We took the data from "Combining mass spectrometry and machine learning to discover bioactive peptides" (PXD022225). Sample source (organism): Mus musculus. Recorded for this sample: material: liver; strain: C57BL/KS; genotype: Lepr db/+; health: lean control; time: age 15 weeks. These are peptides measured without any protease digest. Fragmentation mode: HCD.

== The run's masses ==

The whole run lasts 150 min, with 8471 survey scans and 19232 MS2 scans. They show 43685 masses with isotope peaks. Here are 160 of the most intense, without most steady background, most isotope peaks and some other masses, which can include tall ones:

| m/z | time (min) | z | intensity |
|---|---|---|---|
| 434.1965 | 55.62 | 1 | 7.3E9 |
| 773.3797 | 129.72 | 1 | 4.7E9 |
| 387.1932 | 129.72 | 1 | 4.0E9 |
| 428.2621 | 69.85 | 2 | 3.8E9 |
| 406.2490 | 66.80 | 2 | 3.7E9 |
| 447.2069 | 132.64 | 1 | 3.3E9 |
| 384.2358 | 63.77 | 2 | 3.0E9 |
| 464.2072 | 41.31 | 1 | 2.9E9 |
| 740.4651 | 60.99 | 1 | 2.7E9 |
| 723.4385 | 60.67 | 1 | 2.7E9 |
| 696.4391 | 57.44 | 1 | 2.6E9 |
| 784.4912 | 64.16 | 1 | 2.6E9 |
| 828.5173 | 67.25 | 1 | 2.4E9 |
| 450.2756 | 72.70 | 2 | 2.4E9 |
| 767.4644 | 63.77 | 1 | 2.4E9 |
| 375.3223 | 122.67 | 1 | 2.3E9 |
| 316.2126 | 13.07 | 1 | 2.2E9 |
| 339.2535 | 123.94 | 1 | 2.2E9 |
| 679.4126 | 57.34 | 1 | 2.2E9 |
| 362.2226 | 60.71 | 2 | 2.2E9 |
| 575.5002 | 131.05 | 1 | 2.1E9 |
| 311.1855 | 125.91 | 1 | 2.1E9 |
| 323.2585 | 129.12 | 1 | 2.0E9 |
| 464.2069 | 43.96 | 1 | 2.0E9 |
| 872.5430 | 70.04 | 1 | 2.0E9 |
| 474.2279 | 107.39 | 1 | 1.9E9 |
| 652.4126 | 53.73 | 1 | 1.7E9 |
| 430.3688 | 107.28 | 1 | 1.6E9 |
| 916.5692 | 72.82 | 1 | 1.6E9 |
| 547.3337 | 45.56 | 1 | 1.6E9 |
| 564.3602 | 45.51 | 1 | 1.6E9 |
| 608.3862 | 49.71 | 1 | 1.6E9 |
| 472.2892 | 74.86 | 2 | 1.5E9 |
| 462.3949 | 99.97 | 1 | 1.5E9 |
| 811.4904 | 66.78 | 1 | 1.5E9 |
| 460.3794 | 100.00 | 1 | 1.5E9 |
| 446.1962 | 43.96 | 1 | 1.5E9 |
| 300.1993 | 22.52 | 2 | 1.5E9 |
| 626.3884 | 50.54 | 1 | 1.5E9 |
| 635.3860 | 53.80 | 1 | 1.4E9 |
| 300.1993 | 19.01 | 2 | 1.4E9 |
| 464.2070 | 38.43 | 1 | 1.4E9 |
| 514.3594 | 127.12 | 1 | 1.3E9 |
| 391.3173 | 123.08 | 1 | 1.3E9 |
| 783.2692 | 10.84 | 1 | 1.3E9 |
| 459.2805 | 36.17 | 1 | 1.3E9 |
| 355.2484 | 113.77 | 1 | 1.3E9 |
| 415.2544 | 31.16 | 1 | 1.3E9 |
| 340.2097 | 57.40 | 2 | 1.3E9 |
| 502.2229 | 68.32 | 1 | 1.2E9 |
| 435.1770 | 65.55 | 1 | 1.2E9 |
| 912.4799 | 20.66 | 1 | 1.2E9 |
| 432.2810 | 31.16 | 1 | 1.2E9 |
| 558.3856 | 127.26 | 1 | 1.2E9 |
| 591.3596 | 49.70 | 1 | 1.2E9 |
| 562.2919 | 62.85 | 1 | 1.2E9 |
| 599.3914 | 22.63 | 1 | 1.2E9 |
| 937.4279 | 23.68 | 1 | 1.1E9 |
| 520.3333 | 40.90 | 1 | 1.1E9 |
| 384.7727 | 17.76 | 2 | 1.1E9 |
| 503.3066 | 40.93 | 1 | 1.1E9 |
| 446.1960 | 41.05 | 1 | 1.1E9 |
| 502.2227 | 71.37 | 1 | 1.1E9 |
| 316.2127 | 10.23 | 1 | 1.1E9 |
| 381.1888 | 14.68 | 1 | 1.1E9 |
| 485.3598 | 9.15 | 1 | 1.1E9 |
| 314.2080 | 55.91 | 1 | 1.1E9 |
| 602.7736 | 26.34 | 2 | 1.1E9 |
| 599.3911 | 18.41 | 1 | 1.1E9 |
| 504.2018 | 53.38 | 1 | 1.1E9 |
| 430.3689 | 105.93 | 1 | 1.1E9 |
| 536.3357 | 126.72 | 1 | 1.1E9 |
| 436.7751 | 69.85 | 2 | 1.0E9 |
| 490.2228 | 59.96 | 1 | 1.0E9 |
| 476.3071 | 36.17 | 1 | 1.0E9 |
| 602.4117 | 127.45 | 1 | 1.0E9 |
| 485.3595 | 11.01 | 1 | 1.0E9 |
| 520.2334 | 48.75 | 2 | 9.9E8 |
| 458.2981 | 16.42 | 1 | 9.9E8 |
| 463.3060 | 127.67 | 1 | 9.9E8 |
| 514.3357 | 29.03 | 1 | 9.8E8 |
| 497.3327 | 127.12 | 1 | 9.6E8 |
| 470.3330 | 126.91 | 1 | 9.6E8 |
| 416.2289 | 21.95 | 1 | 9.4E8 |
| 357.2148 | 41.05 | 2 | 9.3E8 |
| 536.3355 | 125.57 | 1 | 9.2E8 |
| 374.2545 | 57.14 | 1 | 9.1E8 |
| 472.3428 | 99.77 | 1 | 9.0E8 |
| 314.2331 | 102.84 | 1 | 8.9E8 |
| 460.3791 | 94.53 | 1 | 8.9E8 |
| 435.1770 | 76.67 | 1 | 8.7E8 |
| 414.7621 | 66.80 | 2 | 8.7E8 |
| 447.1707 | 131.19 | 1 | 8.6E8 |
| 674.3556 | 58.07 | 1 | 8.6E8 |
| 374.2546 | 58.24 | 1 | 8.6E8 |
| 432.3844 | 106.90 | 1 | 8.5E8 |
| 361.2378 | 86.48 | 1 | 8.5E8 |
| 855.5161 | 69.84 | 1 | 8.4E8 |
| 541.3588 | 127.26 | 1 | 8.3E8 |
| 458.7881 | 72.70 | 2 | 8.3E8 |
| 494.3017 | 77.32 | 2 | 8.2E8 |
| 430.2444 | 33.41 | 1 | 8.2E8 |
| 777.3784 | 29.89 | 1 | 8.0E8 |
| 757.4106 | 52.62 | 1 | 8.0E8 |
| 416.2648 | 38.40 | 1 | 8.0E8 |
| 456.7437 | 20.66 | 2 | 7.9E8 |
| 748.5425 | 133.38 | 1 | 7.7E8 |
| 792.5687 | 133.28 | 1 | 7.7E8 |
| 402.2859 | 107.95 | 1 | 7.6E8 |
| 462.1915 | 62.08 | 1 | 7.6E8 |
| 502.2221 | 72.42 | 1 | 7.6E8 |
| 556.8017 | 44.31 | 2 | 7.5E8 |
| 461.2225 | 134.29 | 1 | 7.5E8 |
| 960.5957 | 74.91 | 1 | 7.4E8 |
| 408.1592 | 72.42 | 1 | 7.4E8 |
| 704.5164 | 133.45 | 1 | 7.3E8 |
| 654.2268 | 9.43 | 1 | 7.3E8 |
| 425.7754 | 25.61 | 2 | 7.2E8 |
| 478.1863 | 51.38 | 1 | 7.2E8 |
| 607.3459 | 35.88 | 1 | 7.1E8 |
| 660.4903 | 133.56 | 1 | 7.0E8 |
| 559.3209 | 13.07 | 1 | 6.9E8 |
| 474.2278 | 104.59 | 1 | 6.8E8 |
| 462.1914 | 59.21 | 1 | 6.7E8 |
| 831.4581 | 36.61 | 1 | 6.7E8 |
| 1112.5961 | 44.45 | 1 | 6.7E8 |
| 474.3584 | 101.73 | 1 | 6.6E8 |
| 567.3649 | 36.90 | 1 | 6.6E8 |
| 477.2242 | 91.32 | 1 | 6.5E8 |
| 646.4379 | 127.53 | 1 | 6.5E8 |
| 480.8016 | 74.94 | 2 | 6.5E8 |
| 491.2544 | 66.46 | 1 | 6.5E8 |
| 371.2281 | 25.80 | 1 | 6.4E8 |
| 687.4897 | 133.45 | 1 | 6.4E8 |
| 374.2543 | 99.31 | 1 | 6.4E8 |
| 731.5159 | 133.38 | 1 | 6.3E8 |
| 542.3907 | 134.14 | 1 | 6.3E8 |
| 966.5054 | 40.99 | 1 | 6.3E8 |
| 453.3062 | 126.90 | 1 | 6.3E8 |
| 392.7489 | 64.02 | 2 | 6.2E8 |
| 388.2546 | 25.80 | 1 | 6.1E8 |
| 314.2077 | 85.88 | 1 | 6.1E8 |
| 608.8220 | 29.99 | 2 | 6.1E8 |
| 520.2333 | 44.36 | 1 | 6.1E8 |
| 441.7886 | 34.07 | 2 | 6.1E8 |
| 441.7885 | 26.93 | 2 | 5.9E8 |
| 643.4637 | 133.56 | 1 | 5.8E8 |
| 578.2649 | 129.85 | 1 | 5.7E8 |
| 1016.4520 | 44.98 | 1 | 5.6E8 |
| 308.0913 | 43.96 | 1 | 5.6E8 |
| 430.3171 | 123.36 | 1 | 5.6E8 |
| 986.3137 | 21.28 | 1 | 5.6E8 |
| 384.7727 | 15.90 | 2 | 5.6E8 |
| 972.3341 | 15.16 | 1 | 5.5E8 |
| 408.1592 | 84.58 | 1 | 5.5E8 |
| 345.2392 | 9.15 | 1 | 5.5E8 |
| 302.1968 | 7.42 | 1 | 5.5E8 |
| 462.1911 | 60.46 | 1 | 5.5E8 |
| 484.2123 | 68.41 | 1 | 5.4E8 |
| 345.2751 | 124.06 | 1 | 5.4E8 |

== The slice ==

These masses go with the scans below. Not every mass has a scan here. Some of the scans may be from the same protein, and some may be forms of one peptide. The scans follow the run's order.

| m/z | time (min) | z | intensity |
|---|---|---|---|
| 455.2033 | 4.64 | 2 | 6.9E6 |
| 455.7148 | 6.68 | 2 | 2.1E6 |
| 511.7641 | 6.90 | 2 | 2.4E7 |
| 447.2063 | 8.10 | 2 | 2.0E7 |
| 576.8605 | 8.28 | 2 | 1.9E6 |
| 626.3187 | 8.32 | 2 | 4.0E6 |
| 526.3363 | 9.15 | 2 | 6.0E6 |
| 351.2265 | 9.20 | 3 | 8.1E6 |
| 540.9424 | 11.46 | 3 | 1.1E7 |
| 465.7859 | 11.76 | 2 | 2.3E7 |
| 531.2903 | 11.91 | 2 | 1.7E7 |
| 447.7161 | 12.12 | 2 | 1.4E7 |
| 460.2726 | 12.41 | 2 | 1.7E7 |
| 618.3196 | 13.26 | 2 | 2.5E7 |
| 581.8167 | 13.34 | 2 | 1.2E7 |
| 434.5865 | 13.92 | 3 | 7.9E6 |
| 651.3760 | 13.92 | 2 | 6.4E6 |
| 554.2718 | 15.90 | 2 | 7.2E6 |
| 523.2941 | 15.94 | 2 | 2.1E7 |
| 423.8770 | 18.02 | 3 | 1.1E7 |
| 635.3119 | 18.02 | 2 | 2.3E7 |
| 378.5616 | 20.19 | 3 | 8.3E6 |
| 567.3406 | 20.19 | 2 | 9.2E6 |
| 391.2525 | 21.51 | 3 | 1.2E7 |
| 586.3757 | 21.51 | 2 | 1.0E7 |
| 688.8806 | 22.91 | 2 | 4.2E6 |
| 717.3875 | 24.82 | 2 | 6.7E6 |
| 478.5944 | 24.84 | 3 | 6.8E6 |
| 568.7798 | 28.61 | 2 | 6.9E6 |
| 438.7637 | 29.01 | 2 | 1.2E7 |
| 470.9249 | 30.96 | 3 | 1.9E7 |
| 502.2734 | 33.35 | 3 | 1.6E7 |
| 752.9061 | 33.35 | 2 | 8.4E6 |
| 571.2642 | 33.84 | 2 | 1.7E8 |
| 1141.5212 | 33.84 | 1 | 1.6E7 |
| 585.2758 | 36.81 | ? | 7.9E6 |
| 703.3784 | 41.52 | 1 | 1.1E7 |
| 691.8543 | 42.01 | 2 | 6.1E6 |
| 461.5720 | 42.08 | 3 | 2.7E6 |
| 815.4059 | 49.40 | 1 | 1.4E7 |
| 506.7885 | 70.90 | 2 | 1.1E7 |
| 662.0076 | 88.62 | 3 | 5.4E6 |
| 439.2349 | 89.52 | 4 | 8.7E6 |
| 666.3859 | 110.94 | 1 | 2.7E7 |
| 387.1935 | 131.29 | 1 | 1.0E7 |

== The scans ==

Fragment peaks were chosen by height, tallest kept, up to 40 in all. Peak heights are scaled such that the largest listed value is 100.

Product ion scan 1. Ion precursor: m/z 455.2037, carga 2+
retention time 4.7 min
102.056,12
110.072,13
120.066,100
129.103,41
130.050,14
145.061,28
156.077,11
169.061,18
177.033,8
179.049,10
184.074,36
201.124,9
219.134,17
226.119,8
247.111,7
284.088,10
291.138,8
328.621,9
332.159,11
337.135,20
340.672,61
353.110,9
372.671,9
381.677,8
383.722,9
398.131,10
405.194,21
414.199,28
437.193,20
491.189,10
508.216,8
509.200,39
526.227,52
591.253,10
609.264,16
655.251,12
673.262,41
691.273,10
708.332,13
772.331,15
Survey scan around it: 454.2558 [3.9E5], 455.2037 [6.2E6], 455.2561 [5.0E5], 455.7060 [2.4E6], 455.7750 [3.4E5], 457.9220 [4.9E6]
Peptide candidates:
1) EGDNKM(ox)VT - 0.90
From: Fatty acid-binding protein, liver (Fabp1, P12710)
Assigned peaks:
- 120.066: y1
- 526.227: b5-H2O
- 673.262: b6-H2O
- 337.135: b6-H2O²⁺
- 169.061: b2-H2O
- 219.134: y2
- 772.331: b7-H2O
- 102.056: a1
- 284.088: b3-H2O
- 398.131: b4-H2O
- 691.273: b6
- 201.124: y2-H2O
- 381.677: y7-H2O²⁺
- 247.111: internal-M(ox)V

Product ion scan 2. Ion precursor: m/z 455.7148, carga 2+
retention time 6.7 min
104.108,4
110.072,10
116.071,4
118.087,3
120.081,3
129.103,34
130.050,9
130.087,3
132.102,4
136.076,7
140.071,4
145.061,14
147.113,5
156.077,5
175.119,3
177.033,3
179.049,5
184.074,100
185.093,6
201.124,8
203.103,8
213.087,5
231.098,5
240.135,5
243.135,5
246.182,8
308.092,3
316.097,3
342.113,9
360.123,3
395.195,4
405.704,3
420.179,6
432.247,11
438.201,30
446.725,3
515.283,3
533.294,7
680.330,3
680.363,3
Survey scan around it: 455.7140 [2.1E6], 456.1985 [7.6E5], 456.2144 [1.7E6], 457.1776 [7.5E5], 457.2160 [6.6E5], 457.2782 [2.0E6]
Peptide candidates:
1) ETM(ox)TGEKV - 0.99
From: Fatty acid-binding protein, liver (Fabp1, P12710)
Assigned peaks:
- 432.247: y4
- 246.182: y2
- 203.103: a2
- 533.294: y5
- 213.087: b2-H2O
- 231.098: b2
- 360.123: b3-H2O
- 515.283: y5-H2O
- 118.087: y1
- 680.330: y6

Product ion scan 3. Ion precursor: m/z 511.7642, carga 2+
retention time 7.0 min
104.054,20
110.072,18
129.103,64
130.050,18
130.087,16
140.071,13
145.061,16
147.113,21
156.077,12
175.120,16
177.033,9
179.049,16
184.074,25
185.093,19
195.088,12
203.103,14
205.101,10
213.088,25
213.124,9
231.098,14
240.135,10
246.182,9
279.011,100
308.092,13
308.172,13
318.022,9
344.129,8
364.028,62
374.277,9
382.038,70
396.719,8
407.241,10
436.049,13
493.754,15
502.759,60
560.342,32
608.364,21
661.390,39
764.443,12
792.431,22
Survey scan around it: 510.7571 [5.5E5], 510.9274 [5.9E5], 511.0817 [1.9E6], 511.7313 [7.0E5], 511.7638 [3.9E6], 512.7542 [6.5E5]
Peptide candidates:
1) ETMTGEKVK - 0.99
From: Fatty acid-binding protein, liver (Fabp1, P12710)
Assigned peaks:
- 129.103: y1-H2O
- 502.759: precursor-H2O²⁺
- 661.390: y6
- 560.342: y5
- 213.088: b2-H2O
- 792.431: y7
- 147.113: y1
- 104.054: imm. M
- 130.087: y1-NH3
- 231.098: b2
- 203.103: a2
- 374.277: y3
- 246.182: y2
- 344.129: b3-H2O
- 396.719: y7²⁺

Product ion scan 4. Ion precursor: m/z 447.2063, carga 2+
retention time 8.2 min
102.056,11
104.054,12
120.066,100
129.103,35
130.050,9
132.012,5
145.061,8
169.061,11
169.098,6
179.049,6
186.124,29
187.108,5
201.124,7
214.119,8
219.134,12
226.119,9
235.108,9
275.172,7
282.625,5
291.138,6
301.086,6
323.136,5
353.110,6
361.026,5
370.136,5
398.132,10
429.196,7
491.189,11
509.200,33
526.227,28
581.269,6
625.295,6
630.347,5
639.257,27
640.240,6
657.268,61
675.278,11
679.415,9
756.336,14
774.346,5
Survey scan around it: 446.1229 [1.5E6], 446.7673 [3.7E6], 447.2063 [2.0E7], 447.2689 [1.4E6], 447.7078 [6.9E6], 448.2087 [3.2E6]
Compared with scan 1, this peptide measures about 15.99 Da lighter. The peaks in common include scan 1's y1 and y2. Shifted by that mass: scan 1's b6 to 675.278.
Peptide candidates:
1) EGDNKMVT - 0.90
From: Fatty acid-binding protein, liver (Fabp1, P12710)
Assigned peaks:
- 120.066: y1
- 657.268: b6-H2O
- 526.227: b5-H2O
- 756.336: b7-H2O
- 219.134: y2
- 104.054: imm. M
- 675.278: b6
- 169.061: b2-H2O
- 102.056: a1
- 398.132: b4-H2O
- 201.124: y2-H2O
- 774.346: b7

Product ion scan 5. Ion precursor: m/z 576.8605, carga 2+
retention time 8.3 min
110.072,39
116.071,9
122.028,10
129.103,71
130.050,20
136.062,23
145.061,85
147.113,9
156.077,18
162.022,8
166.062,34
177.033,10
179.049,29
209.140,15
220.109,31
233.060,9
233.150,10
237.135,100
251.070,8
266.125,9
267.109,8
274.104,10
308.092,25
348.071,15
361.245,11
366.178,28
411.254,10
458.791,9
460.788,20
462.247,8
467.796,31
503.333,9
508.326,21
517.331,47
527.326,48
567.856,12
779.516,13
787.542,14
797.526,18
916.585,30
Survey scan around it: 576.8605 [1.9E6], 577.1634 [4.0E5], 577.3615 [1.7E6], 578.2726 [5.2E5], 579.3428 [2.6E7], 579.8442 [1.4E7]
Peptide candidates:
1) VHEGKKIKLT - 0.99
From: Fatty acid-binding protein, liver (Fabp1, P12710)
Assigned peaks:
- 237.135: b2
- 527.326: y9²⁺
- 517.331: b9²⁺
- 110.072: imm. H
- 916.585: y8
- 366.178: b3
- 508.326: b9-H2O²⁺
- 460.788: b8²⁺
- 209.140: a2
- 787.542: y7
- 567.856: precursor-H2O²⁺
- 361.245: y3
- 233.150: y2
- 458.791: y8²⁺
- 267.109: internal-HE

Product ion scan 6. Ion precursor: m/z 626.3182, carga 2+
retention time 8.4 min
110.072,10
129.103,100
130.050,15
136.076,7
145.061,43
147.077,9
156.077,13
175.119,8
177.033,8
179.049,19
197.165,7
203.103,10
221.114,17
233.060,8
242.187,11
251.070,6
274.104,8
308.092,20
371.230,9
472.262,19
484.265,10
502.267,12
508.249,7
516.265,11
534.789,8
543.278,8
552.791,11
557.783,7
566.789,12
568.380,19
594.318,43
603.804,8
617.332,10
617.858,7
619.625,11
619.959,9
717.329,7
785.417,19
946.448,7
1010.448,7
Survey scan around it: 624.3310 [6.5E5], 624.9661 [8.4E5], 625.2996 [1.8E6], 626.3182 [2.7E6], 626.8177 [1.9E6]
Peptide candidates:
1) KLEGDNKM(ox)VTT - 0.99
From: Fatty acid-binding protein, liver (Fabp1, P12710)
Assigned peaks:
- 594.318: precursor-CH4SO²⁺
- 785.417: b7
- 221.114: y2
- 566.789: b10²⁺
- 516.265: b9²⁺
- 242.187: b2
- 203.103: y2-H2O
- 371.230: b3
- 543.278: b5
- 1010.448: y9
- 946.448: y9-CH4SO
- 557.783: b10-H2O²⁺

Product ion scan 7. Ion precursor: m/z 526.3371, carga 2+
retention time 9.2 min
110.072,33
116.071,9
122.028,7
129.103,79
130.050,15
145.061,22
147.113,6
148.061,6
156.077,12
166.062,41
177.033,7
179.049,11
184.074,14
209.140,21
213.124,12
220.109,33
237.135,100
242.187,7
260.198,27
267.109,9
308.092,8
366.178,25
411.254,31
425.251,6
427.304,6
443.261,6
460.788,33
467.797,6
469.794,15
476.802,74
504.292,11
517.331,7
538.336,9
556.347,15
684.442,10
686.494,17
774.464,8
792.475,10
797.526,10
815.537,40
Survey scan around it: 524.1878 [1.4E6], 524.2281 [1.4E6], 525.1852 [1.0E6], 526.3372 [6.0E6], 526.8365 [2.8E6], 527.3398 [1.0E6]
Relative to scan 5, the neutral mass is about 101.05 Da lighter. Recurring here: that scan's b2, b3 and b8²⁺. Moved by the same mass, divided by the ion's charge: scan 5's y3 to 260.198 (y2 here), y7 to 686.494 (y6 here), y8 to 815.537 (y7 here), y9²⁺ to 476.802 (y8²⁺ here).
Peptide candidates:
1) VHEGKKIKL - 0.99
From: Fatty acid-binding protein, liver (Fabp1, P12710)
Assigned peaks:
- 237.135: b2
- 476.802: y8²⁺
- 815.537: y7
- 110.072: imm. H
- 460.788: b8²⁺
- 260.198: y2
- 366.178: b3
- 209.140: a2
- 686.494: y6
- 797.526: y7-H2O
- 792.475: b7
- 267.109: internal-HE
- 774.464: b7-H2O
- 517.331: precursor-H2O²⁺
- 242.187: y2-H2O
- 443.261: internal-EGKK
- 427.304: internal-GKKI
- 467.797: y8-H2O²⁺

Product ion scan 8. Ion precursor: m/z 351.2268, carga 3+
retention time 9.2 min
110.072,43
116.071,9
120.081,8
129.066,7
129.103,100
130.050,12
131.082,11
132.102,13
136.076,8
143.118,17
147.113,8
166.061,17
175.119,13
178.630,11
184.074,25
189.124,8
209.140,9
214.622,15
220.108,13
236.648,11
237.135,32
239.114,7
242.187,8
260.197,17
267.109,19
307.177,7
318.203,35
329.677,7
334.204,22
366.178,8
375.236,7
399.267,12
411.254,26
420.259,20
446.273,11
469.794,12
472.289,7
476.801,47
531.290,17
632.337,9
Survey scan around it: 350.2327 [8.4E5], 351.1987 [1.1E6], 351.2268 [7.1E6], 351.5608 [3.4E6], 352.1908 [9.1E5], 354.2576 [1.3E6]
The same neutral mass as scan 7, at another charge and at about the same time. The peaks in common include scan 7's b2, b3, y2 and y8²⁺.
Peptide candidates:
1) VHEGKKIKL - 0.99
From: Fatty acid-binding protein, liver (Fabp1, P12710)
Assigned peaks:
- 476.801: y8²⁺
- 110.072: imm. H
- 318.203: y8³⁺
- 237.135: b2
- 260.197: y2
- 132.102: y1
- 399.267: y7-H2O²⁺
- 178.630: y3-NH3²⁺
- 209.140: a2
- 242.187: y2-H2O
- 366.178: b3

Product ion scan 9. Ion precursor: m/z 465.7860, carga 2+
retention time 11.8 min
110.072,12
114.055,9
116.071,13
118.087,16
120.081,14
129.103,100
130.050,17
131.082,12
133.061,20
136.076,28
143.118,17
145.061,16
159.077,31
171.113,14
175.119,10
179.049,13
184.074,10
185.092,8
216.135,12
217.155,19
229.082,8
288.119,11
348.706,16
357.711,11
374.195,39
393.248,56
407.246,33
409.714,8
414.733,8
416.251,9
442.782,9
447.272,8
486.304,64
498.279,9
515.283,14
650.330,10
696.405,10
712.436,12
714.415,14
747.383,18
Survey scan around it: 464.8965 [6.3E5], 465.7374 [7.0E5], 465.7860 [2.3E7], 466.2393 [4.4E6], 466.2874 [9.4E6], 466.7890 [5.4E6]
Peptide candidates:
1) TGEKVKAVV - 0.99
From: Fatty acid-binding protein, liver (Fabp1, P12710)
Assigned peaks:
- 407.246: b8²⁺
- 159.077: b2
- 217.155: y2
- 348.706: b7-H2O²⁺
- 118.087: y1
- 714.415: b7
- 515.283: b5
- 131.082: a2
- 288.119: b3
- 357.711: b7²⁺
- 696.405: b7-H2O

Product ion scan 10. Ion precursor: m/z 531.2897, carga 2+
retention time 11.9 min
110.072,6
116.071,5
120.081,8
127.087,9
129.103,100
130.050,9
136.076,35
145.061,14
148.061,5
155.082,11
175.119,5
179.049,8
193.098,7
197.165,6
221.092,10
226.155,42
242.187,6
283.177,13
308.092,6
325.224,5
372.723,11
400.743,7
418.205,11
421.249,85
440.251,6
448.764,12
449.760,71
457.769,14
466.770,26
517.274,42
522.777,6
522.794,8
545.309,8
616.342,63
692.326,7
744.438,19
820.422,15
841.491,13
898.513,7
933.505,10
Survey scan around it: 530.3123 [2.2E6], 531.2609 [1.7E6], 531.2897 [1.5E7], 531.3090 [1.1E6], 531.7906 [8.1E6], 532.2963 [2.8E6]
Peptide candidates:
1) YGPKVVRNE - 0.99
From: Fatty acid-binding protein, liver (Fabp1, P12710)
Assigned peaks:
- 421.249: y7²⁺
- 449.760: y8²⁺
- 616.342: y5
- 517.274: y4
- 226.155: internal-PK
- 136.076: imm. Y
- 744.438: y6
- 457.769: b8²⁺
- 841.491: y7
- 283.177: internal-GPK
- 448.764: b8-H2O²⁺
- 372.723: y6²⁺
- 418.205: y3
- 155.082: internal-GP
- 221.092: b2
- 127.087: internal-GP-CO
- 130.050: y1-H2O
- 545.309: b5
- 193.098: a2
- 898.513: y8
- 400.743: b7²⁺
- 522.777: precursor-NH3²⁺
- 325.224: internal-PKV
- 148.061: y1

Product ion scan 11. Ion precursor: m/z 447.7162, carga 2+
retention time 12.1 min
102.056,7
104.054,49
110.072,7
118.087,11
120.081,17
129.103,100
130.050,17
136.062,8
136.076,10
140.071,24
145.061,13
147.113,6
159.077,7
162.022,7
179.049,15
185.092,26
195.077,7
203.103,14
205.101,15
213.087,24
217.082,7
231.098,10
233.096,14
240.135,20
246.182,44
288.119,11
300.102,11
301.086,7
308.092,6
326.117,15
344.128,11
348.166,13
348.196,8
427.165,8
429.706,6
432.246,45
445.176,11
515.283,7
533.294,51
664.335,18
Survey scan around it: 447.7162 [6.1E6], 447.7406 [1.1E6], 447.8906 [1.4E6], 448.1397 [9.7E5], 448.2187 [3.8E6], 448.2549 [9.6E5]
Relative to scan 2, this peptide measures about 16.00 Da lighter. Recurring here: scan 2's b2, y1, y2, y4 and y5. Moved by the same mass: scan 2's y6 to 664.335.
Peptide candidates:
1) ETMTGEKV - 0.99
From: Fatty acid-binding protein, liver (Fabp1, P12710)
Assigned peaks:
- 533.294: y5
- 104.054: imm. M
- 432.246: y4
- 246.182: y2
- 213.087: b2-H2O
- 664.335: y6
- 205.101: internal-TM-CO
- 233.096: internal-TM
- 203.103: a2
- 344.128: b3-H2O
- 445.176: b4-H2O
- 118.087: y1
- 288.119: internal-TGE
- 231.098: b2
- 159.077: internal-TG
- 102.056: a1
- 515.283: y5-H2O

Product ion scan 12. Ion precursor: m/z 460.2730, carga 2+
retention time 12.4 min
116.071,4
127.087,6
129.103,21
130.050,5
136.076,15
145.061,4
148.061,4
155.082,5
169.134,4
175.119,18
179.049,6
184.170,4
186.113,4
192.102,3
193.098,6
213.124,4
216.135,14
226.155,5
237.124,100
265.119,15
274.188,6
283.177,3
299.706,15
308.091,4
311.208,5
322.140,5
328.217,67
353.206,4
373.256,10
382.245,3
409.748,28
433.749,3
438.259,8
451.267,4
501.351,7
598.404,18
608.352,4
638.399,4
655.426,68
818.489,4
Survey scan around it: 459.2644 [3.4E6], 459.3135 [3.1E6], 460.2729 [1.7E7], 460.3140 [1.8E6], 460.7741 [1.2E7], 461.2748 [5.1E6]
Peptide candidates:
1) TYGPKVVR - 0.99
From: Fatty acid-binding protein, liver (Fabp1, P12710)
Assigned peaks:
- 237.124: a2
- 655.426: y6
- 328.217: y6²⁺
- 409.748: y7²⁺
- 175.119: y1
- 598.404: y5
- 299.706: y5²⁺
- 265.119: b2
- 136.076: imm. Y
- 373.256: y3
- 501.351: y4
- 127.087: internal-GP-CO
- 274.188: y2
- 226.155: internal-PK
- 322.140: b3
- 155.082: internal-GP
- 451.267: precursor-H2O²⁺
- 638.399: y6-NH3
- 818.489: y7
- 283.177: internal-GPK
- 382.245: internal-GPKV

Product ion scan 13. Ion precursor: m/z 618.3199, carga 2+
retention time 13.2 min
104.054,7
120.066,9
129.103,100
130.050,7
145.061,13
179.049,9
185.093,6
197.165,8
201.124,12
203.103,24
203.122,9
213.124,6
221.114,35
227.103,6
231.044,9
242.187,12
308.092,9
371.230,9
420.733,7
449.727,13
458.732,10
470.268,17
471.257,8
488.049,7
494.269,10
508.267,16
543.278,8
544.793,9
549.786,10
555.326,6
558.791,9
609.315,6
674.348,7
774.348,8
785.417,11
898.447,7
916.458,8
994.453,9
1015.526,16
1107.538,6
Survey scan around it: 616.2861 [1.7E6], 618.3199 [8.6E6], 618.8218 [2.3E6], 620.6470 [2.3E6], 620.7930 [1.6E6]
Relative to scan 6, this peptide measures about 16.00 Da lighter. Recurring here: that scan's b2, b3, b5, b7 and y2. Moved by the same mass, divided by the ion's charge: that scan's b9²⁺ to 508.267, b10²⁺ to 558.791, y9 to 994.453.
Peptide candidates:
1) KLEGDNKMVTT - 0.99
From: Fatty acid-binding protein, liver (Fabp1, P12710)
Assigned peaks:
- 221.114: y2
- 203.103: y2-H2O
- 1015.526: b9
- 508.267: b9²⁺
- 449.727: b8-H2O²⁺
- 201.124: internal-VT
- 242.187: b2
- 785.417: b7
- 549.786: b10-H2O²⁺
- 458.732: b8²⁺
- 371.230: b3
- 558.791: b10²⁺
- 120.066: y1
- 994.453: y9
- 543.278: b5
- 916.458: b8
- 104.054: imm. M
- 898.447: b8-H2O
- 609.315: precursor-H2O²⁺
- 1107.538: y10

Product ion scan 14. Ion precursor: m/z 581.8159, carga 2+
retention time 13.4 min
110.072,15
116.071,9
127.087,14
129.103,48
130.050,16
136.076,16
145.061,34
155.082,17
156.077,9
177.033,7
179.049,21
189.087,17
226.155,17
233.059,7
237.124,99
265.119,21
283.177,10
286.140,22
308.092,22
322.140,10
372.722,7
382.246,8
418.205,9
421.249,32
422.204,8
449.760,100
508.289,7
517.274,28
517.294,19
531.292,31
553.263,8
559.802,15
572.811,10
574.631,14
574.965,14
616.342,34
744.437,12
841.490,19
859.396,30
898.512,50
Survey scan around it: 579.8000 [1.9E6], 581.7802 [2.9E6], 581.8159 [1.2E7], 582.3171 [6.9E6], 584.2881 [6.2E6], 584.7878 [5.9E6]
Relative to scan 10, the neutral mass is about 101.05 Da heavier. The peaks in common include scan 10's y4, y5, y6, y6²⁺, y7, y7²⁺, y8 and y8²⁺. Moved by the same mass, divided by the ion's charge: scan 10's b2 to 322.140 (b3 here), b8²⁺ to 508.289 (b9²⁺ here).
Peptide candidates:
1) TYGPKVVRNE - 0.99
From: Fatty acid-binding protein, liver (Fabp1, P12710)
Assigned peaks:
- 449.760: y8²⁺
- 237.124: a2
- 898.512: y8
- 616.342: y5
- 421.249: y7²⁺
- 531.292: y9²⁺
- 517.274: y4
- 265.119: b2
- 841.490: y7
- 226.155: internal-PK
- 155.082: internal-GP
- 136.076: imm. Y
- 130.050: y1-H2O
- 127.087: internal-GP-CO
- 744.437: y6
- 283.177: internal-GPK
- 322.140: b3
- 572.811: precursor-H2O²⁺
- 418.205: y3
- 382.246: internal-GPKV
- 372.722: y6²⁺
- 508.289: b9²⁺

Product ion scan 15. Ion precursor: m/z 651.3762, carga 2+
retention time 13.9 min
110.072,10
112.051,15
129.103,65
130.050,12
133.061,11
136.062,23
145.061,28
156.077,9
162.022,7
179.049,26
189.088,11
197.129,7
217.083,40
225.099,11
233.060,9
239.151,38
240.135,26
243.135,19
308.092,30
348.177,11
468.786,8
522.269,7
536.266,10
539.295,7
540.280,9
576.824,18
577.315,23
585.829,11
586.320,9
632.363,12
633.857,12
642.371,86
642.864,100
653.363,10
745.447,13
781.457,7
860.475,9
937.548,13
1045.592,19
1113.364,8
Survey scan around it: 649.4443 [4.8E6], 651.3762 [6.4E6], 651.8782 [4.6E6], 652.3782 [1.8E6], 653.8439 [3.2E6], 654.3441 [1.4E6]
Peptide candidates:
1) QKGKDIKGVSEI - 0.99
From: Fatty acid-binding protein, liver (Fabp1, P12710)
Assigned peaks:
- 642.864: precursor-NH3²⁺
- 642.371: precursor-H2O²⁺
- 217.083: internal-SE
- 239.151: b2-H2O
- 240.135: b2-NH3
- 577.315: b11-NH3²⁺
- 1045.592: y10
- 243.135: y2-H2O
- 576.824: b11-H2O²⁺
- 937.548: b9-NH3
- 745.447: y7
- 632.363: y6
- 348.177: y3
- 585.829: b11²⁺
- 189.088: internal-SE-CO
- 653.363: b6-NH3
- 860.475: y8
- 540.280: b5-NH3
- 468.786: b9-H2O²⁺
- 539.295: b5-H2O
- 781.457: b7-NH3

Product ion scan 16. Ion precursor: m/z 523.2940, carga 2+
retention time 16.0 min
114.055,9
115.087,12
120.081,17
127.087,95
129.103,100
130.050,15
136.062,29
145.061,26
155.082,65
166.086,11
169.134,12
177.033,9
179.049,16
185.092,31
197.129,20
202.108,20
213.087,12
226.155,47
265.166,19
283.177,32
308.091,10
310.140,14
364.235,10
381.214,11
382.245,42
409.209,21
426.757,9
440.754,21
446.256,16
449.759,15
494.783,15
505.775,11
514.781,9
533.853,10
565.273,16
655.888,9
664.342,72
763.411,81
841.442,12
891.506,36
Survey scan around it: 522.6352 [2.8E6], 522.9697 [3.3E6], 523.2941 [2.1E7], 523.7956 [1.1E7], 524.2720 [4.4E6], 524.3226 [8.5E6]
Peptide candidates:
1) GPKVVRNEF - 0.99
From: Fatty acid-binding protein, liver (Fabp1, P12710)
Assigned peaks:
- 127.087: a2
- 763.411: y6
- 664.342: y5
- 155.082: b2
- 226.155: internal-PK
- 382.245: b4
- 891.506: y7
- 283.177: b3
- 440.754: b8²⁺
- 265.166: b3-H2O
- 120.081: imm. F
- 565.273: y4
- 446.256: y7²⁺
- 494.783: y8²⁺
- 166.086: y1
- 364.235: b4-H2O
- 514.781: precursor-NH3²⁺

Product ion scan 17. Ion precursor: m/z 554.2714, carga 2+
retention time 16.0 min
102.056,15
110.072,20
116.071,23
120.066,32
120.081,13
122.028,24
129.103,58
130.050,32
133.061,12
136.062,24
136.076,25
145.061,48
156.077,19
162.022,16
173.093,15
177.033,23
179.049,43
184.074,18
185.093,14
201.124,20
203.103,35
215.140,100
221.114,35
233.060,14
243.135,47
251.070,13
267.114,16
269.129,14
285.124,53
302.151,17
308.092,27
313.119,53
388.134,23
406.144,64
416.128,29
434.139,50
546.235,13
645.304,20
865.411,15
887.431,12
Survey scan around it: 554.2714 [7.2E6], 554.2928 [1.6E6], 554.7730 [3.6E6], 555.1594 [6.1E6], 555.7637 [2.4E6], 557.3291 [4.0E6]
Against scan 13, the neutral mass is about 128.10 Da lighter. The peaks in common include scan 13's y1 and y2. Shifted by that mass: that scan's b3 to 243.135 (b2 here), b9 to 887.431 (b8 here).
Peptide candidates:
1) LEGDNKMVTT - 0.90
From: Fatty acid-binding protein, liver (Fabp1, P12710)
Assigned peaks:
- 215.140: a2
- 243.135: b2
- 221.114: y2
- 203.103: y2-H2O
- 120.066: y1
- 865.411: y8
- 102.056: y1-H2O
- 887.431: b8

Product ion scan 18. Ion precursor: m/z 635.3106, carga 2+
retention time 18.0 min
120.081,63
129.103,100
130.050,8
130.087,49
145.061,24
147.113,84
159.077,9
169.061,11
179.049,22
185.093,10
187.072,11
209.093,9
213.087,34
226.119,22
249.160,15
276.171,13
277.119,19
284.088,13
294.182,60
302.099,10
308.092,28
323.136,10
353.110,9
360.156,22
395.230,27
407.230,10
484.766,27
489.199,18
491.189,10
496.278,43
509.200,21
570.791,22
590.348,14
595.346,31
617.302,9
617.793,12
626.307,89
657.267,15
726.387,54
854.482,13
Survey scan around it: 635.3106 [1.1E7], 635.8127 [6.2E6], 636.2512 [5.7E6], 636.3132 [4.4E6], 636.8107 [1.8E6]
Peptide candidates:
1) EGDNKMVTTFK - 0.99
From: Fatty acid-binding protein, liver (Fabp1, P12710)
Assigned peaks:
- 129.103: y1-H2O
- 626.307: precursor-H2O²⁺
- 147.113: y1
- 120.081: imm. F
- 294.182: y2
- 726.387: y6
- 130.087: y1-NH3
- 496.278: y4
- 595.346: y5
- 484.766: y8²⁺
- 395.230: y3
- 570.791: y10²⁺
- 657.267: b6-H2O
- 854.482: y7
- 276.171: y2-H2O
- 284.088: b3-H2O
- 169.061: b2-H2O
- 187.072: b2
- 302.099: b3
- 159.077: a2

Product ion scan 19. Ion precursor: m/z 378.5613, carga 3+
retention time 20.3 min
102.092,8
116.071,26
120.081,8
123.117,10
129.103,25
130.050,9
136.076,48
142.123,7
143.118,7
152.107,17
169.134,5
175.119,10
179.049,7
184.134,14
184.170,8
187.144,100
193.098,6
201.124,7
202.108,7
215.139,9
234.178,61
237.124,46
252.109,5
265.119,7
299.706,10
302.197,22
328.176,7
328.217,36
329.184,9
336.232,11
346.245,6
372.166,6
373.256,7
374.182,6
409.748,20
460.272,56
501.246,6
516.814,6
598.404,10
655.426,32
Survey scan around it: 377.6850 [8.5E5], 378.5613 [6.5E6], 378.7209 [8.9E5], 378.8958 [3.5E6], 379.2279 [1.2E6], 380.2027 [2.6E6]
Relative to scan 12, this peptide measures about 214.13 Da heavier. The peaks in common include that scan's y1, y3, y5, y5²⁺, y6, y6²⁺ and y7²⁺.
Peptide candidates:
1) TITYGPKVVR - 0.99
From: Fatty acid-binding protein, liver (Fabp1, P12710)
Assigned peaks:
- 187.144: a2
- 460.272: y8²⁺
- 136.076: imm. Y
- 237.124: internal-TY-CO
- 328.217: y6²⁺
- 655.426: y6
- 409.748: y7²⁺
- 598.404: y5
- 175.119: y1
- 299.706: y5²⁺
- 215.139: b2
- 373.256: y3
- 265.119: internal-TY
- 516.814: y9²⁺

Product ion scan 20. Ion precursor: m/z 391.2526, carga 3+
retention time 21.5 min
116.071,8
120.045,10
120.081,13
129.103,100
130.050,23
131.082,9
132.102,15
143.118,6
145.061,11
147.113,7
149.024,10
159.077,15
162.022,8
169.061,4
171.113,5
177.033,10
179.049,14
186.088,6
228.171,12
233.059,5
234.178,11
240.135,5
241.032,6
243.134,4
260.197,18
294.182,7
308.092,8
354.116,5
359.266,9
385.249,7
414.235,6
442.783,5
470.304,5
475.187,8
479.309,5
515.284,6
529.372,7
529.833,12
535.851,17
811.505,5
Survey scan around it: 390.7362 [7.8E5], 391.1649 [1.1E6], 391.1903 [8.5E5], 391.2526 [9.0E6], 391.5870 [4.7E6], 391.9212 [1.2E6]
Against scan 9, the neutral mass is about 241.18 Da heavier. Shared peaks include scan 9's b2 and b5. Shifted by that mass: that scan's y1 to 359.266 (y3 here).
Peptide candidates:
1) TGEKVKAVVKL - 0.99
From: Fatty acid-binding protein, liver (Fabp1, P12710)
Assigned peaks:
- 260.197: y2
- 535.851: y10²⁺
- 159.077: b2
- 132.102: y1
- 359.266: y3
- 131.082: a2
- 529.372: y5
- 385.249: precursor-H2O³⁺
- 414.235: internal-GEKV
- 515.284: b5

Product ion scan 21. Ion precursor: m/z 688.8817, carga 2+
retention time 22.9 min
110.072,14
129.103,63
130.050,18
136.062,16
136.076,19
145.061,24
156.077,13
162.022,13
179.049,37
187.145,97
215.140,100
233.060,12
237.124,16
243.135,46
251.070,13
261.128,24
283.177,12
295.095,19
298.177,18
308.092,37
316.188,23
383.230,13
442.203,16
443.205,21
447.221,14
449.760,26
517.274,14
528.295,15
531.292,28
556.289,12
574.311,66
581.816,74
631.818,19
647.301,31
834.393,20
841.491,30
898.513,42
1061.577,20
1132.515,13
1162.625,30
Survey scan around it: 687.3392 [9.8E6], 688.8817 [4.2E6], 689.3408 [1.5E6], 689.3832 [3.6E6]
Compared with scan 14, the neutral mass is about 214.13 Da heavier. Recurring here: scan 14's y4, y7, y8, y8²⁺ and y9²⁺.
Peptide candidates:
1) TITYGPKVVRNE - 0.90
From: Fatty acid-binding protein, liver (Fabp1, P12710)
Assigned peaks:
- 215.140: b2
- 187.145: a2
- 581.816: y10²⁺
- 898.513: y8
- 841.491: y7
- 1162.625: y10
- 531.292: y9²⁺
- 449.760: y8²⁺
- 316.188: b3
- 1061.577: y9
- 136.076: imm. Y
- 130.050: y1-H2O
- 298.177: b3-H2O
- 517.274: y4
- 283.177: internal-GPK

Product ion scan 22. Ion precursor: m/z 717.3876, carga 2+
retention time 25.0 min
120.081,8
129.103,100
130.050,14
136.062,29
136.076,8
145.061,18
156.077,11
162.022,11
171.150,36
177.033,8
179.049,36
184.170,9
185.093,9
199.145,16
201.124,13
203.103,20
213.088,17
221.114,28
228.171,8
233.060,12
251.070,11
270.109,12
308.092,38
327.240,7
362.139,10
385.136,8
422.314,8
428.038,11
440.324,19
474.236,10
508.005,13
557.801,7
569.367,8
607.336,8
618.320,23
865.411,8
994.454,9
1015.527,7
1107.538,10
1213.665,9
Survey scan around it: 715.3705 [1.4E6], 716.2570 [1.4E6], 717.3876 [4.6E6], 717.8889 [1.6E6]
Against scan 13, the neutral mass is about 198.14 Da heavier. Shared peaks include that scan's y2, y9 and y10. Shifted by that mass, divided by the ion's charge: that scan's b2 to 440.324 (b4 here), b3 to 569.367 (b5 here), b8²⁺ to 557.801 (b10²⁺ here), b9 to 1213.665 (b11 here), b9²⁺ to 607.336 (b11²⁺ here).
Peptide candidates:
1) VVKLEGDNKMVTT - 0.99
From: Fatty acid-binding protein, liver (Fabp1, P12710)
Assigned peaks:
- 171.150: a2
- 221.114: y2
- 618.320: y11²⁺
- 203.103: y2-H2O
- 440.324: b4
- 199.145: b2
- 1107.538: y10
- 994.454: y9
- 1213.665: b11
- 607.336: b11²⁺
- 422.314: b4-H2O
- 865.411: y8
- 569.367: b5
- 327.240: b3
- 557.801: b10²⁺

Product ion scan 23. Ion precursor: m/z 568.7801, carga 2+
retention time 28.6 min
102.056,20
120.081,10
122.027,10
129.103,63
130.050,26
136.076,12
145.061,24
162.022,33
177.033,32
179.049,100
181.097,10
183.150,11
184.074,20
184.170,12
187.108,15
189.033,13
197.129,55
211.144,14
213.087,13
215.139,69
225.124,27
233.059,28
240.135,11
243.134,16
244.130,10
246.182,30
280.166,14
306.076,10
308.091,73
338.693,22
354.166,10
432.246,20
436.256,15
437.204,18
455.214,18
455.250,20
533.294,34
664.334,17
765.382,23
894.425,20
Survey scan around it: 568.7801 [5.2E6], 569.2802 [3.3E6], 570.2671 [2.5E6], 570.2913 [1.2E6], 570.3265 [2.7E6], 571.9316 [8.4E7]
Against scan 11, the neutral mass is about 242.13 Da heavier. Shared peaks include scan 11's y2, y4, y5 and y6.
Peptide candidates:
1) ELETMTGEKV - 0.99
From: Fatty acid-binding protein, liver (Fabp1, P12710)
Assigned peaks:
- 215.139: a2
- 533.294: y5
- 246.182: y2
- 225.124: b2-H2O
- 765.382: y7
- 432.246: y4
- 894.425: y8
- 102.056: a1
- 455.214: b4-H2O
- 664.334: y6
- 243.134: b2
- 354.166: b3-H2O

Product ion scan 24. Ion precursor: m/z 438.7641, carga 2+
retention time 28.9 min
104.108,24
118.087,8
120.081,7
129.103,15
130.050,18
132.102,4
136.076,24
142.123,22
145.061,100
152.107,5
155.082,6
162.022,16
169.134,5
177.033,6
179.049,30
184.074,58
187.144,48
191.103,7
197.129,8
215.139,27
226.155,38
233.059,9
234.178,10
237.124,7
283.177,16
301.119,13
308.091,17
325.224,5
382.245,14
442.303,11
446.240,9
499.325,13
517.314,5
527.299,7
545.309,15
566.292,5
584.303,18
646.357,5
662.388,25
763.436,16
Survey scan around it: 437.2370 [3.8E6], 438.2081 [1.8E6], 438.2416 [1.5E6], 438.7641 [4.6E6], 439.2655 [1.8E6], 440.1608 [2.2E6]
Peptide candidates:
1) ITYGPKVV - 0.99
From: Fatty acid-binding protein, liver (Fabp1, P12710)
Assigned peaks:
- 187.144: a2
- 215.139: b2
- 662.388: y6
- 136.076: imm. Y
- 763.436: y7
- 283.177: internal-GPK
- 382.245: internal-GPKV
- 499.325: y5
- 442.303: y4
- 446.240: internal-YGPK
- 118.087: y1
- 197.129: b2-H2O
- 325.224: internal-PKV

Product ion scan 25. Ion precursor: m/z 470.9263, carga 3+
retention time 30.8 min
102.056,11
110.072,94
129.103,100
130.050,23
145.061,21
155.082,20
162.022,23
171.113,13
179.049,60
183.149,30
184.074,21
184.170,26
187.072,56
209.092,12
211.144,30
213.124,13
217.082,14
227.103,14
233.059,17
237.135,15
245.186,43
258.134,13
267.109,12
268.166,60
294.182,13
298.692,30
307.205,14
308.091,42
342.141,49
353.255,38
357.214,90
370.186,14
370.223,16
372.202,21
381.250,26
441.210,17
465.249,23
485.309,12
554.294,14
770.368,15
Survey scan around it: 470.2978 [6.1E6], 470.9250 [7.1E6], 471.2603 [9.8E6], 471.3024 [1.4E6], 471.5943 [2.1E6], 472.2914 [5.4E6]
Peptide candidates:
1) KDIKGVSEIVHEG - 0.99
From: Fatty acid-binding protein, liver (Fabp1, P12710)
Assigned peaks:
- 110.072: imm. H
- 357.214: b3
- 187.072: y2-H2O
- 342.141: y3
- 465.249: precursor-NH3³⁺
- 441.210: y4
- 770.368: y7
- 554.294: y5
- 227.103: b2-NH3
- 485.309: b4
- 102.056: imm. E

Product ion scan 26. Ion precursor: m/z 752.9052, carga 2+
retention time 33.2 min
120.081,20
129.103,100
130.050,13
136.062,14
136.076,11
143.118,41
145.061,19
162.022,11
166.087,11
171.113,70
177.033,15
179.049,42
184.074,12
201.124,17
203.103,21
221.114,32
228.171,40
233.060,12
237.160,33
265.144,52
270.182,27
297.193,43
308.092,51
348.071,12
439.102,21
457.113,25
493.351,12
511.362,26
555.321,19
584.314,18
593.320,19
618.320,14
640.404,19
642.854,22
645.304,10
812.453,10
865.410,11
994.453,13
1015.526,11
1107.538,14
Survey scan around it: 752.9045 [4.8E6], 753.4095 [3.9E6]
Relative to scan 22, the neutral mass is about 71.04 Da heavier. The peaks in common include scan 22's y2, y8, y9, y10 and y11²⁺. Shifted by that mass, divided by the ion's charge: scan 22's b2 to 270.182 (b3 here), b4 to 511.362 (b5 here), b5 to 640.404 (b6 here), b10²⁺ to 593.320 (b11²⁺ here), b11²⁺ to 642.854 (b12²⁺ here).
Peptide candidates:
1) AVVKLEGDNKMVTT - 0.99
From: Fatty acid-binding protein, liver (Fabp1, P12710)
Assigned peaks:
- 171.113: b2
- 143.118: a2
- 221.114: y2
- 270.182: b3
- 511.362: b5
- 642.854: b12²⁺
- 203.103: y2-H2O
- 640.404: b6
- 593.320: b11²⁺
- 584.314: b11-H2O²⁺
- 618.320: y11²⁺
- 1107.538: y10
- 994.453: y9
- 493.351: b5-H2O
- 865.410: y8
- 812.453: b8

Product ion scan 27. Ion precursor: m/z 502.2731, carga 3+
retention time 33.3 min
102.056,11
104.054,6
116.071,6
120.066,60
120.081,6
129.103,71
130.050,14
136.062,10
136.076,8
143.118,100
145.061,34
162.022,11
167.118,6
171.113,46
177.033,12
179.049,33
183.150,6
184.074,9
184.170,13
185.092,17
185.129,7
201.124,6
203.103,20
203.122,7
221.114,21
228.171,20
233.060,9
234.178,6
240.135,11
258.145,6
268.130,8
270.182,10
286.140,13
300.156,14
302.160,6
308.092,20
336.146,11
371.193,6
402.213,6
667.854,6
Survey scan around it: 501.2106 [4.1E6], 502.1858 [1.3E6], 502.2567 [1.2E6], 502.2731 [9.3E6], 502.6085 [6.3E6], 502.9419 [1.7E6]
Same neutral mass as scan 26, at another charge and at about the same time. Shared peaks include that scan's b2, b3 and y2.
Peptide candidates:
1) AVVKLEGDNKMVTT - 0.90
From: Fatty acid-binding protein, liver (Fabp1, P12710)
Assigned peaks:
- 143.118: a2
- 120.066: y1
- 171.113: b2
- 221.114: y2
- 203.103: y2-H2O
- 228.171: internal-VK
- 300.156: internal-LEG
- 102.056: y1-H2O
- 270.182: b3
- 201.124: internal-VT
- 104.054: imm. M
- 667.854: y12²⁺

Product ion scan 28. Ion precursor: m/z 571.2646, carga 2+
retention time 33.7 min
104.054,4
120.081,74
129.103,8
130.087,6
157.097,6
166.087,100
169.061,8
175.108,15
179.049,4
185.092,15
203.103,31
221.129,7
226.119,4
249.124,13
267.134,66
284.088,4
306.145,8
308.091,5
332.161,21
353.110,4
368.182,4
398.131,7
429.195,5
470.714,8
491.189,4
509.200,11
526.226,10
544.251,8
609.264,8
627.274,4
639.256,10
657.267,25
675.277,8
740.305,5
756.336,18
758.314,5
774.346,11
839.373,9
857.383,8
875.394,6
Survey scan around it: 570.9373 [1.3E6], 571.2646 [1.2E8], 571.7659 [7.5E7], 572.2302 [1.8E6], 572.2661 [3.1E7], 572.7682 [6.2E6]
Compared with scan 18, the neutral mass is about 128.09 Da lighter. Moved by the same mass: that scan's y2 to 166.087 (y1 here), y3 to 267.134 (y2 here), y4 to 368.182 (y3 here).
Peptide candidates:
1) EGDNKMVTTF - 0.90
From: Fatty acid-binding protein, liver (Fabp1, P12710)
Assigned peaks:
- 166.087: y1
- 120.081: imm. F
- 267.134: y2
- 203.103: internal-TT
- 657.267: b6-H2O
- 756.336: b7-H2O
- 175.108: internal-TT-CO
- 185.092: internal-TT-H2O
- 249.124: y2-H2O
- 774.346: b7
- 526.226: b5-H2O
- 169.061: b2-H2O
- 857.383: b8-H2O
- 675.277: b6
- 398.131: b4-H2O
- 875.394: b8
- 429.195: b8-H2O²⁺
- 284.088: b3-H2O
- 104.054: imm. M
- 368.182: y3

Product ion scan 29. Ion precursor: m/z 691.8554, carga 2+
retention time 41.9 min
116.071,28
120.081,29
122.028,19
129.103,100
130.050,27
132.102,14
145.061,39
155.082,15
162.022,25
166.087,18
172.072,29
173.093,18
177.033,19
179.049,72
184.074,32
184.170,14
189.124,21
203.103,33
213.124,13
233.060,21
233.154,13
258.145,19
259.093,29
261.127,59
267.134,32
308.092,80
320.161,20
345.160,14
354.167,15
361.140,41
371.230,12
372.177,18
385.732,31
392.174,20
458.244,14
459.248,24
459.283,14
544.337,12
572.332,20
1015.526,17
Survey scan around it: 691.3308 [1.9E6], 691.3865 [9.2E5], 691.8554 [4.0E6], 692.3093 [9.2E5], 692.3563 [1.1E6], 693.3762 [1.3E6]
Relative to scan 13, the neutral mass is about 147.07 Da heavier. Recurring here: that scan's b3 and b9. Shifted by that mass: that scan's y1 to 267.134 (y2 here).
Peptide candidates:
1) KLEGDNKMVTTF - 0.90
From: Fatty acid-binding protein, liver (Fabp1, P12710)
Assigned peaks:
- 267.134: y2
- 120.081: imm. F
- 320.161: b6-H2O²⁺
- 166.087: y1
- 1015.526: b9
- 371.230: b3

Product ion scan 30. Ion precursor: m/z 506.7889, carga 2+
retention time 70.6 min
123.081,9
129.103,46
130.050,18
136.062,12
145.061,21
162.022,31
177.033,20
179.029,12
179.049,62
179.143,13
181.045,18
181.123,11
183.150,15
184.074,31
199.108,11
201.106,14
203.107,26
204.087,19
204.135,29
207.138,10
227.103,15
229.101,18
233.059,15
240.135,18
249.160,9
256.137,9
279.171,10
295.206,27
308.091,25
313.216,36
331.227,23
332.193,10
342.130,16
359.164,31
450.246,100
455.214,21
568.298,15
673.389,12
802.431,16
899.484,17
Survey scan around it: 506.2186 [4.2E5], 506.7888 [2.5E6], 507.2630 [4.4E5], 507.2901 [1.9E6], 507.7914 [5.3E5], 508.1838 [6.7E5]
Peptide candidates:
1) LPEDLIQKG - 0.99
From: Fatty acid-binding protein, liver (Fabp1, P12710)
Assigned peaks:
- 450.246: y8²⁺
- 204.135: y2
- 455.214: b4
- 899.484: y8
- 342.130: internal-PED
- 802.431: y7
- 183.150: a2
- 568.298: b5
- 673.389: y6
- 332.193: y3

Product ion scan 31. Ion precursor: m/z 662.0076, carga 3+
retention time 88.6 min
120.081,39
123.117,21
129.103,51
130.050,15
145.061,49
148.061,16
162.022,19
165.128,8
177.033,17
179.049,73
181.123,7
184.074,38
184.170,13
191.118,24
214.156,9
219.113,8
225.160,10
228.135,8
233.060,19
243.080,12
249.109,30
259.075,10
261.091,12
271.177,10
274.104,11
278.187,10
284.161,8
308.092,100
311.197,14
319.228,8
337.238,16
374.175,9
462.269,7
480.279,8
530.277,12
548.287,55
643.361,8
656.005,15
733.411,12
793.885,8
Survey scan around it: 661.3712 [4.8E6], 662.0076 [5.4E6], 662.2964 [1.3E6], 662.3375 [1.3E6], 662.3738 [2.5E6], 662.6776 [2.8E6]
Peptide candidates:
1) EGDNKMVTTFKGIKSVTE - 0.60
From: Fatty acid-binding protein, liver (Fabp1, P12710), if the peptide is right
Assigned peaks:
- 120.081: imm. F
- 249.109: y2
- 148.061: y1
- 130.050: y1-H2O
- 656.005: precursor-H2O³⁺
- 733.411: y7
- 274.104: a3

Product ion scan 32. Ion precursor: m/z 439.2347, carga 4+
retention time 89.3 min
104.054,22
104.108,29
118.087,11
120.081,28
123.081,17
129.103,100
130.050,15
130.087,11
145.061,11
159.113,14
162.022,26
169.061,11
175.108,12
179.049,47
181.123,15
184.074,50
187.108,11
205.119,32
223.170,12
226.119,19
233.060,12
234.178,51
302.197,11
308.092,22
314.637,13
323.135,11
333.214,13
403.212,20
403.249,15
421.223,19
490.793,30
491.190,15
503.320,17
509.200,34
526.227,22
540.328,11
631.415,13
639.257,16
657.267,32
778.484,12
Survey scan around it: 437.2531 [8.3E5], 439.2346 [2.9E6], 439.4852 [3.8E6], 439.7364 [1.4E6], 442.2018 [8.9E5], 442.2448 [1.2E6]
Peptide candidates:
1) EGDNKMVTTFKGIKSV - 0.99
From: Fatty acid-binding protein, liver (Fabp1, P12710)
Assigned peaks:
- 205.119: y2
- 657.267: b6-H2O
- 490.793: y9²⁺
- 120.081: imm. F
- 104.054: imm. M
- 526.227: b5-H2O
- 503.320: y5
- 333.214: y3
- 631.415: y6
- 778.484: y7
- 540.328: y10²⁺
- 169.061: b2-H2O
- 118.087: y1
- 187.108: y2-H2O

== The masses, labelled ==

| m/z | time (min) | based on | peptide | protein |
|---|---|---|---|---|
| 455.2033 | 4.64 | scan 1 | EGDNKM(ox)VT | Fabp1 |
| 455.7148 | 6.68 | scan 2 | ETM(ox)TGEKV | Fabp1 |
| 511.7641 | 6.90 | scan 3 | ETMTGEKVK | Fabp1 |
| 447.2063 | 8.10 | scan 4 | EGDNKMVT | Fabp1 |
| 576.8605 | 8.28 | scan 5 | VHEGKKIKLT | Fabp1 |
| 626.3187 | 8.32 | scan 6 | KLEGDNKM(ox)VTT | Fabp1 |
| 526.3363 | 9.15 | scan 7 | VHEGKKIKL | Fabp1 |
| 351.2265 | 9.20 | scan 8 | VHEGKKIKL | Fabp1 |
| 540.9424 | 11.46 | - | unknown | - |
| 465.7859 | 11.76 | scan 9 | TGEKVKAVV | Fabp1 |
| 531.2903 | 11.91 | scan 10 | YGPKVVRNE | Fabp1 |
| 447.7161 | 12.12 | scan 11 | ETMTGEKV | Fabp1 |
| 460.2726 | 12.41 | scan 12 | TYGPKVVR | Fabp1 |
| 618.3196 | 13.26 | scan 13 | KLEGDNKMVTT | Fabp1 |
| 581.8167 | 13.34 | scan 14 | TYGPKVVRNE | Fabp1 |
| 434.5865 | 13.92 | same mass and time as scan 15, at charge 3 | QKGKDIKGVSEI | Fabp1 |
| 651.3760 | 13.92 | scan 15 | QKGKDIKGVSEI | Fabp1 |
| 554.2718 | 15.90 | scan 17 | LEGDNKMVTT | Fabp1 |
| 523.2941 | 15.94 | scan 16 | GPKVVRNEF | Fabp1 |
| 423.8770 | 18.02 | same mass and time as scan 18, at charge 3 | EGDNKMVTTFK | Fabp1 |
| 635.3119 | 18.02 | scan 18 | EGDNKMVTTFK | Fabp1 |
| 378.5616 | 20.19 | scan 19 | TITYGPKVVR | Fabp1 |
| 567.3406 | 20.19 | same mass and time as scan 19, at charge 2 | TITYGPKVVR | Fabp1 |
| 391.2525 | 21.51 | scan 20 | TGEKVKAVVKL | Fabp1 |
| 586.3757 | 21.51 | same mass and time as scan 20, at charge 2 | TGEKVKAVVKL | Fabp1 |
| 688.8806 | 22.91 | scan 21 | TITYGPKVVRNE | Fabp1 |
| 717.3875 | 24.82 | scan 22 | VVKLEGDNKMVTT | Fabp1 |
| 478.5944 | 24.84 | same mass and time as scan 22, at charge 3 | VVKLEGDNKMVTT | Fabp1 |
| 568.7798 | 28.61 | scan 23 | ELETMTGEKV | Fabp1 |
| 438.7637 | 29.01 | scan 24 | ITYGPKVV | Fabp1 |
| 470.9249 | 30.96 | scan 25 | KDIKGVSEIVHEG | Fabp1 |
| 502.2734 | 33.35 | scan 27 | AVVKLEGDNKMVTT | Fabp1 |
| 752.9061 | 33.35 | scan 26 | AVVKLEGDNKMVTT | Fabp1 |
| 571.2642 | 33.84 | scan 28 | EGDNKMVTTF | Fabp1 |
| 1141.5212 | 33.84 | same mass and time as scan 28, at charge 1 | EGDNKMVTTF | Fabp1 |
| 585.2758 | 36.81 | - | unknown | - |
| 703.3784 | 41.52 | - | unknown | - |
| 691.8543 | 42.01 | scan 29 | KLEGDNKMVTTF | Fabp1 |
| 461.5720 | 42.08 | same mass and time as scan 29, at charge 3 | KLEGDNKMVTTF | Fabp1 |
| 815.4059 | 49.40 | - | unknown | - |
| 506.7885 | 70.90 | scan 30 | LPEDLIQKG | Fabp1 |
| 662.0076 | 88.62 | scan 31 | EGDNKMVTTFKGIKSVTE (uncertain) | Fabp1, if the peptide is right |
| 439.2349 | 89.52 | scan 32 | EGDNKMVTTFKGIKSV | Fabp1 |
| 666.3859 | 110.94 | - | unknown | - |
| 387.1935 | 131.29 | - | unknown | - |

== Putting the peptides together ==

- Scans 1, 2, 3, 4, 5, 6, 7, 8, 9, 10, 11, 12, 13, 14, 15, 16, 17, 18, 19, 20, 21, 22, 23, 24, 25, 26, 27, 28, 29, 30 and 32: 26 peptides of Fatty acid-binding protein, liver (Fabp1, P12710). These scans cover residues 24-63 and 70-101 of its 127 residues. Scan 31 may belong here too.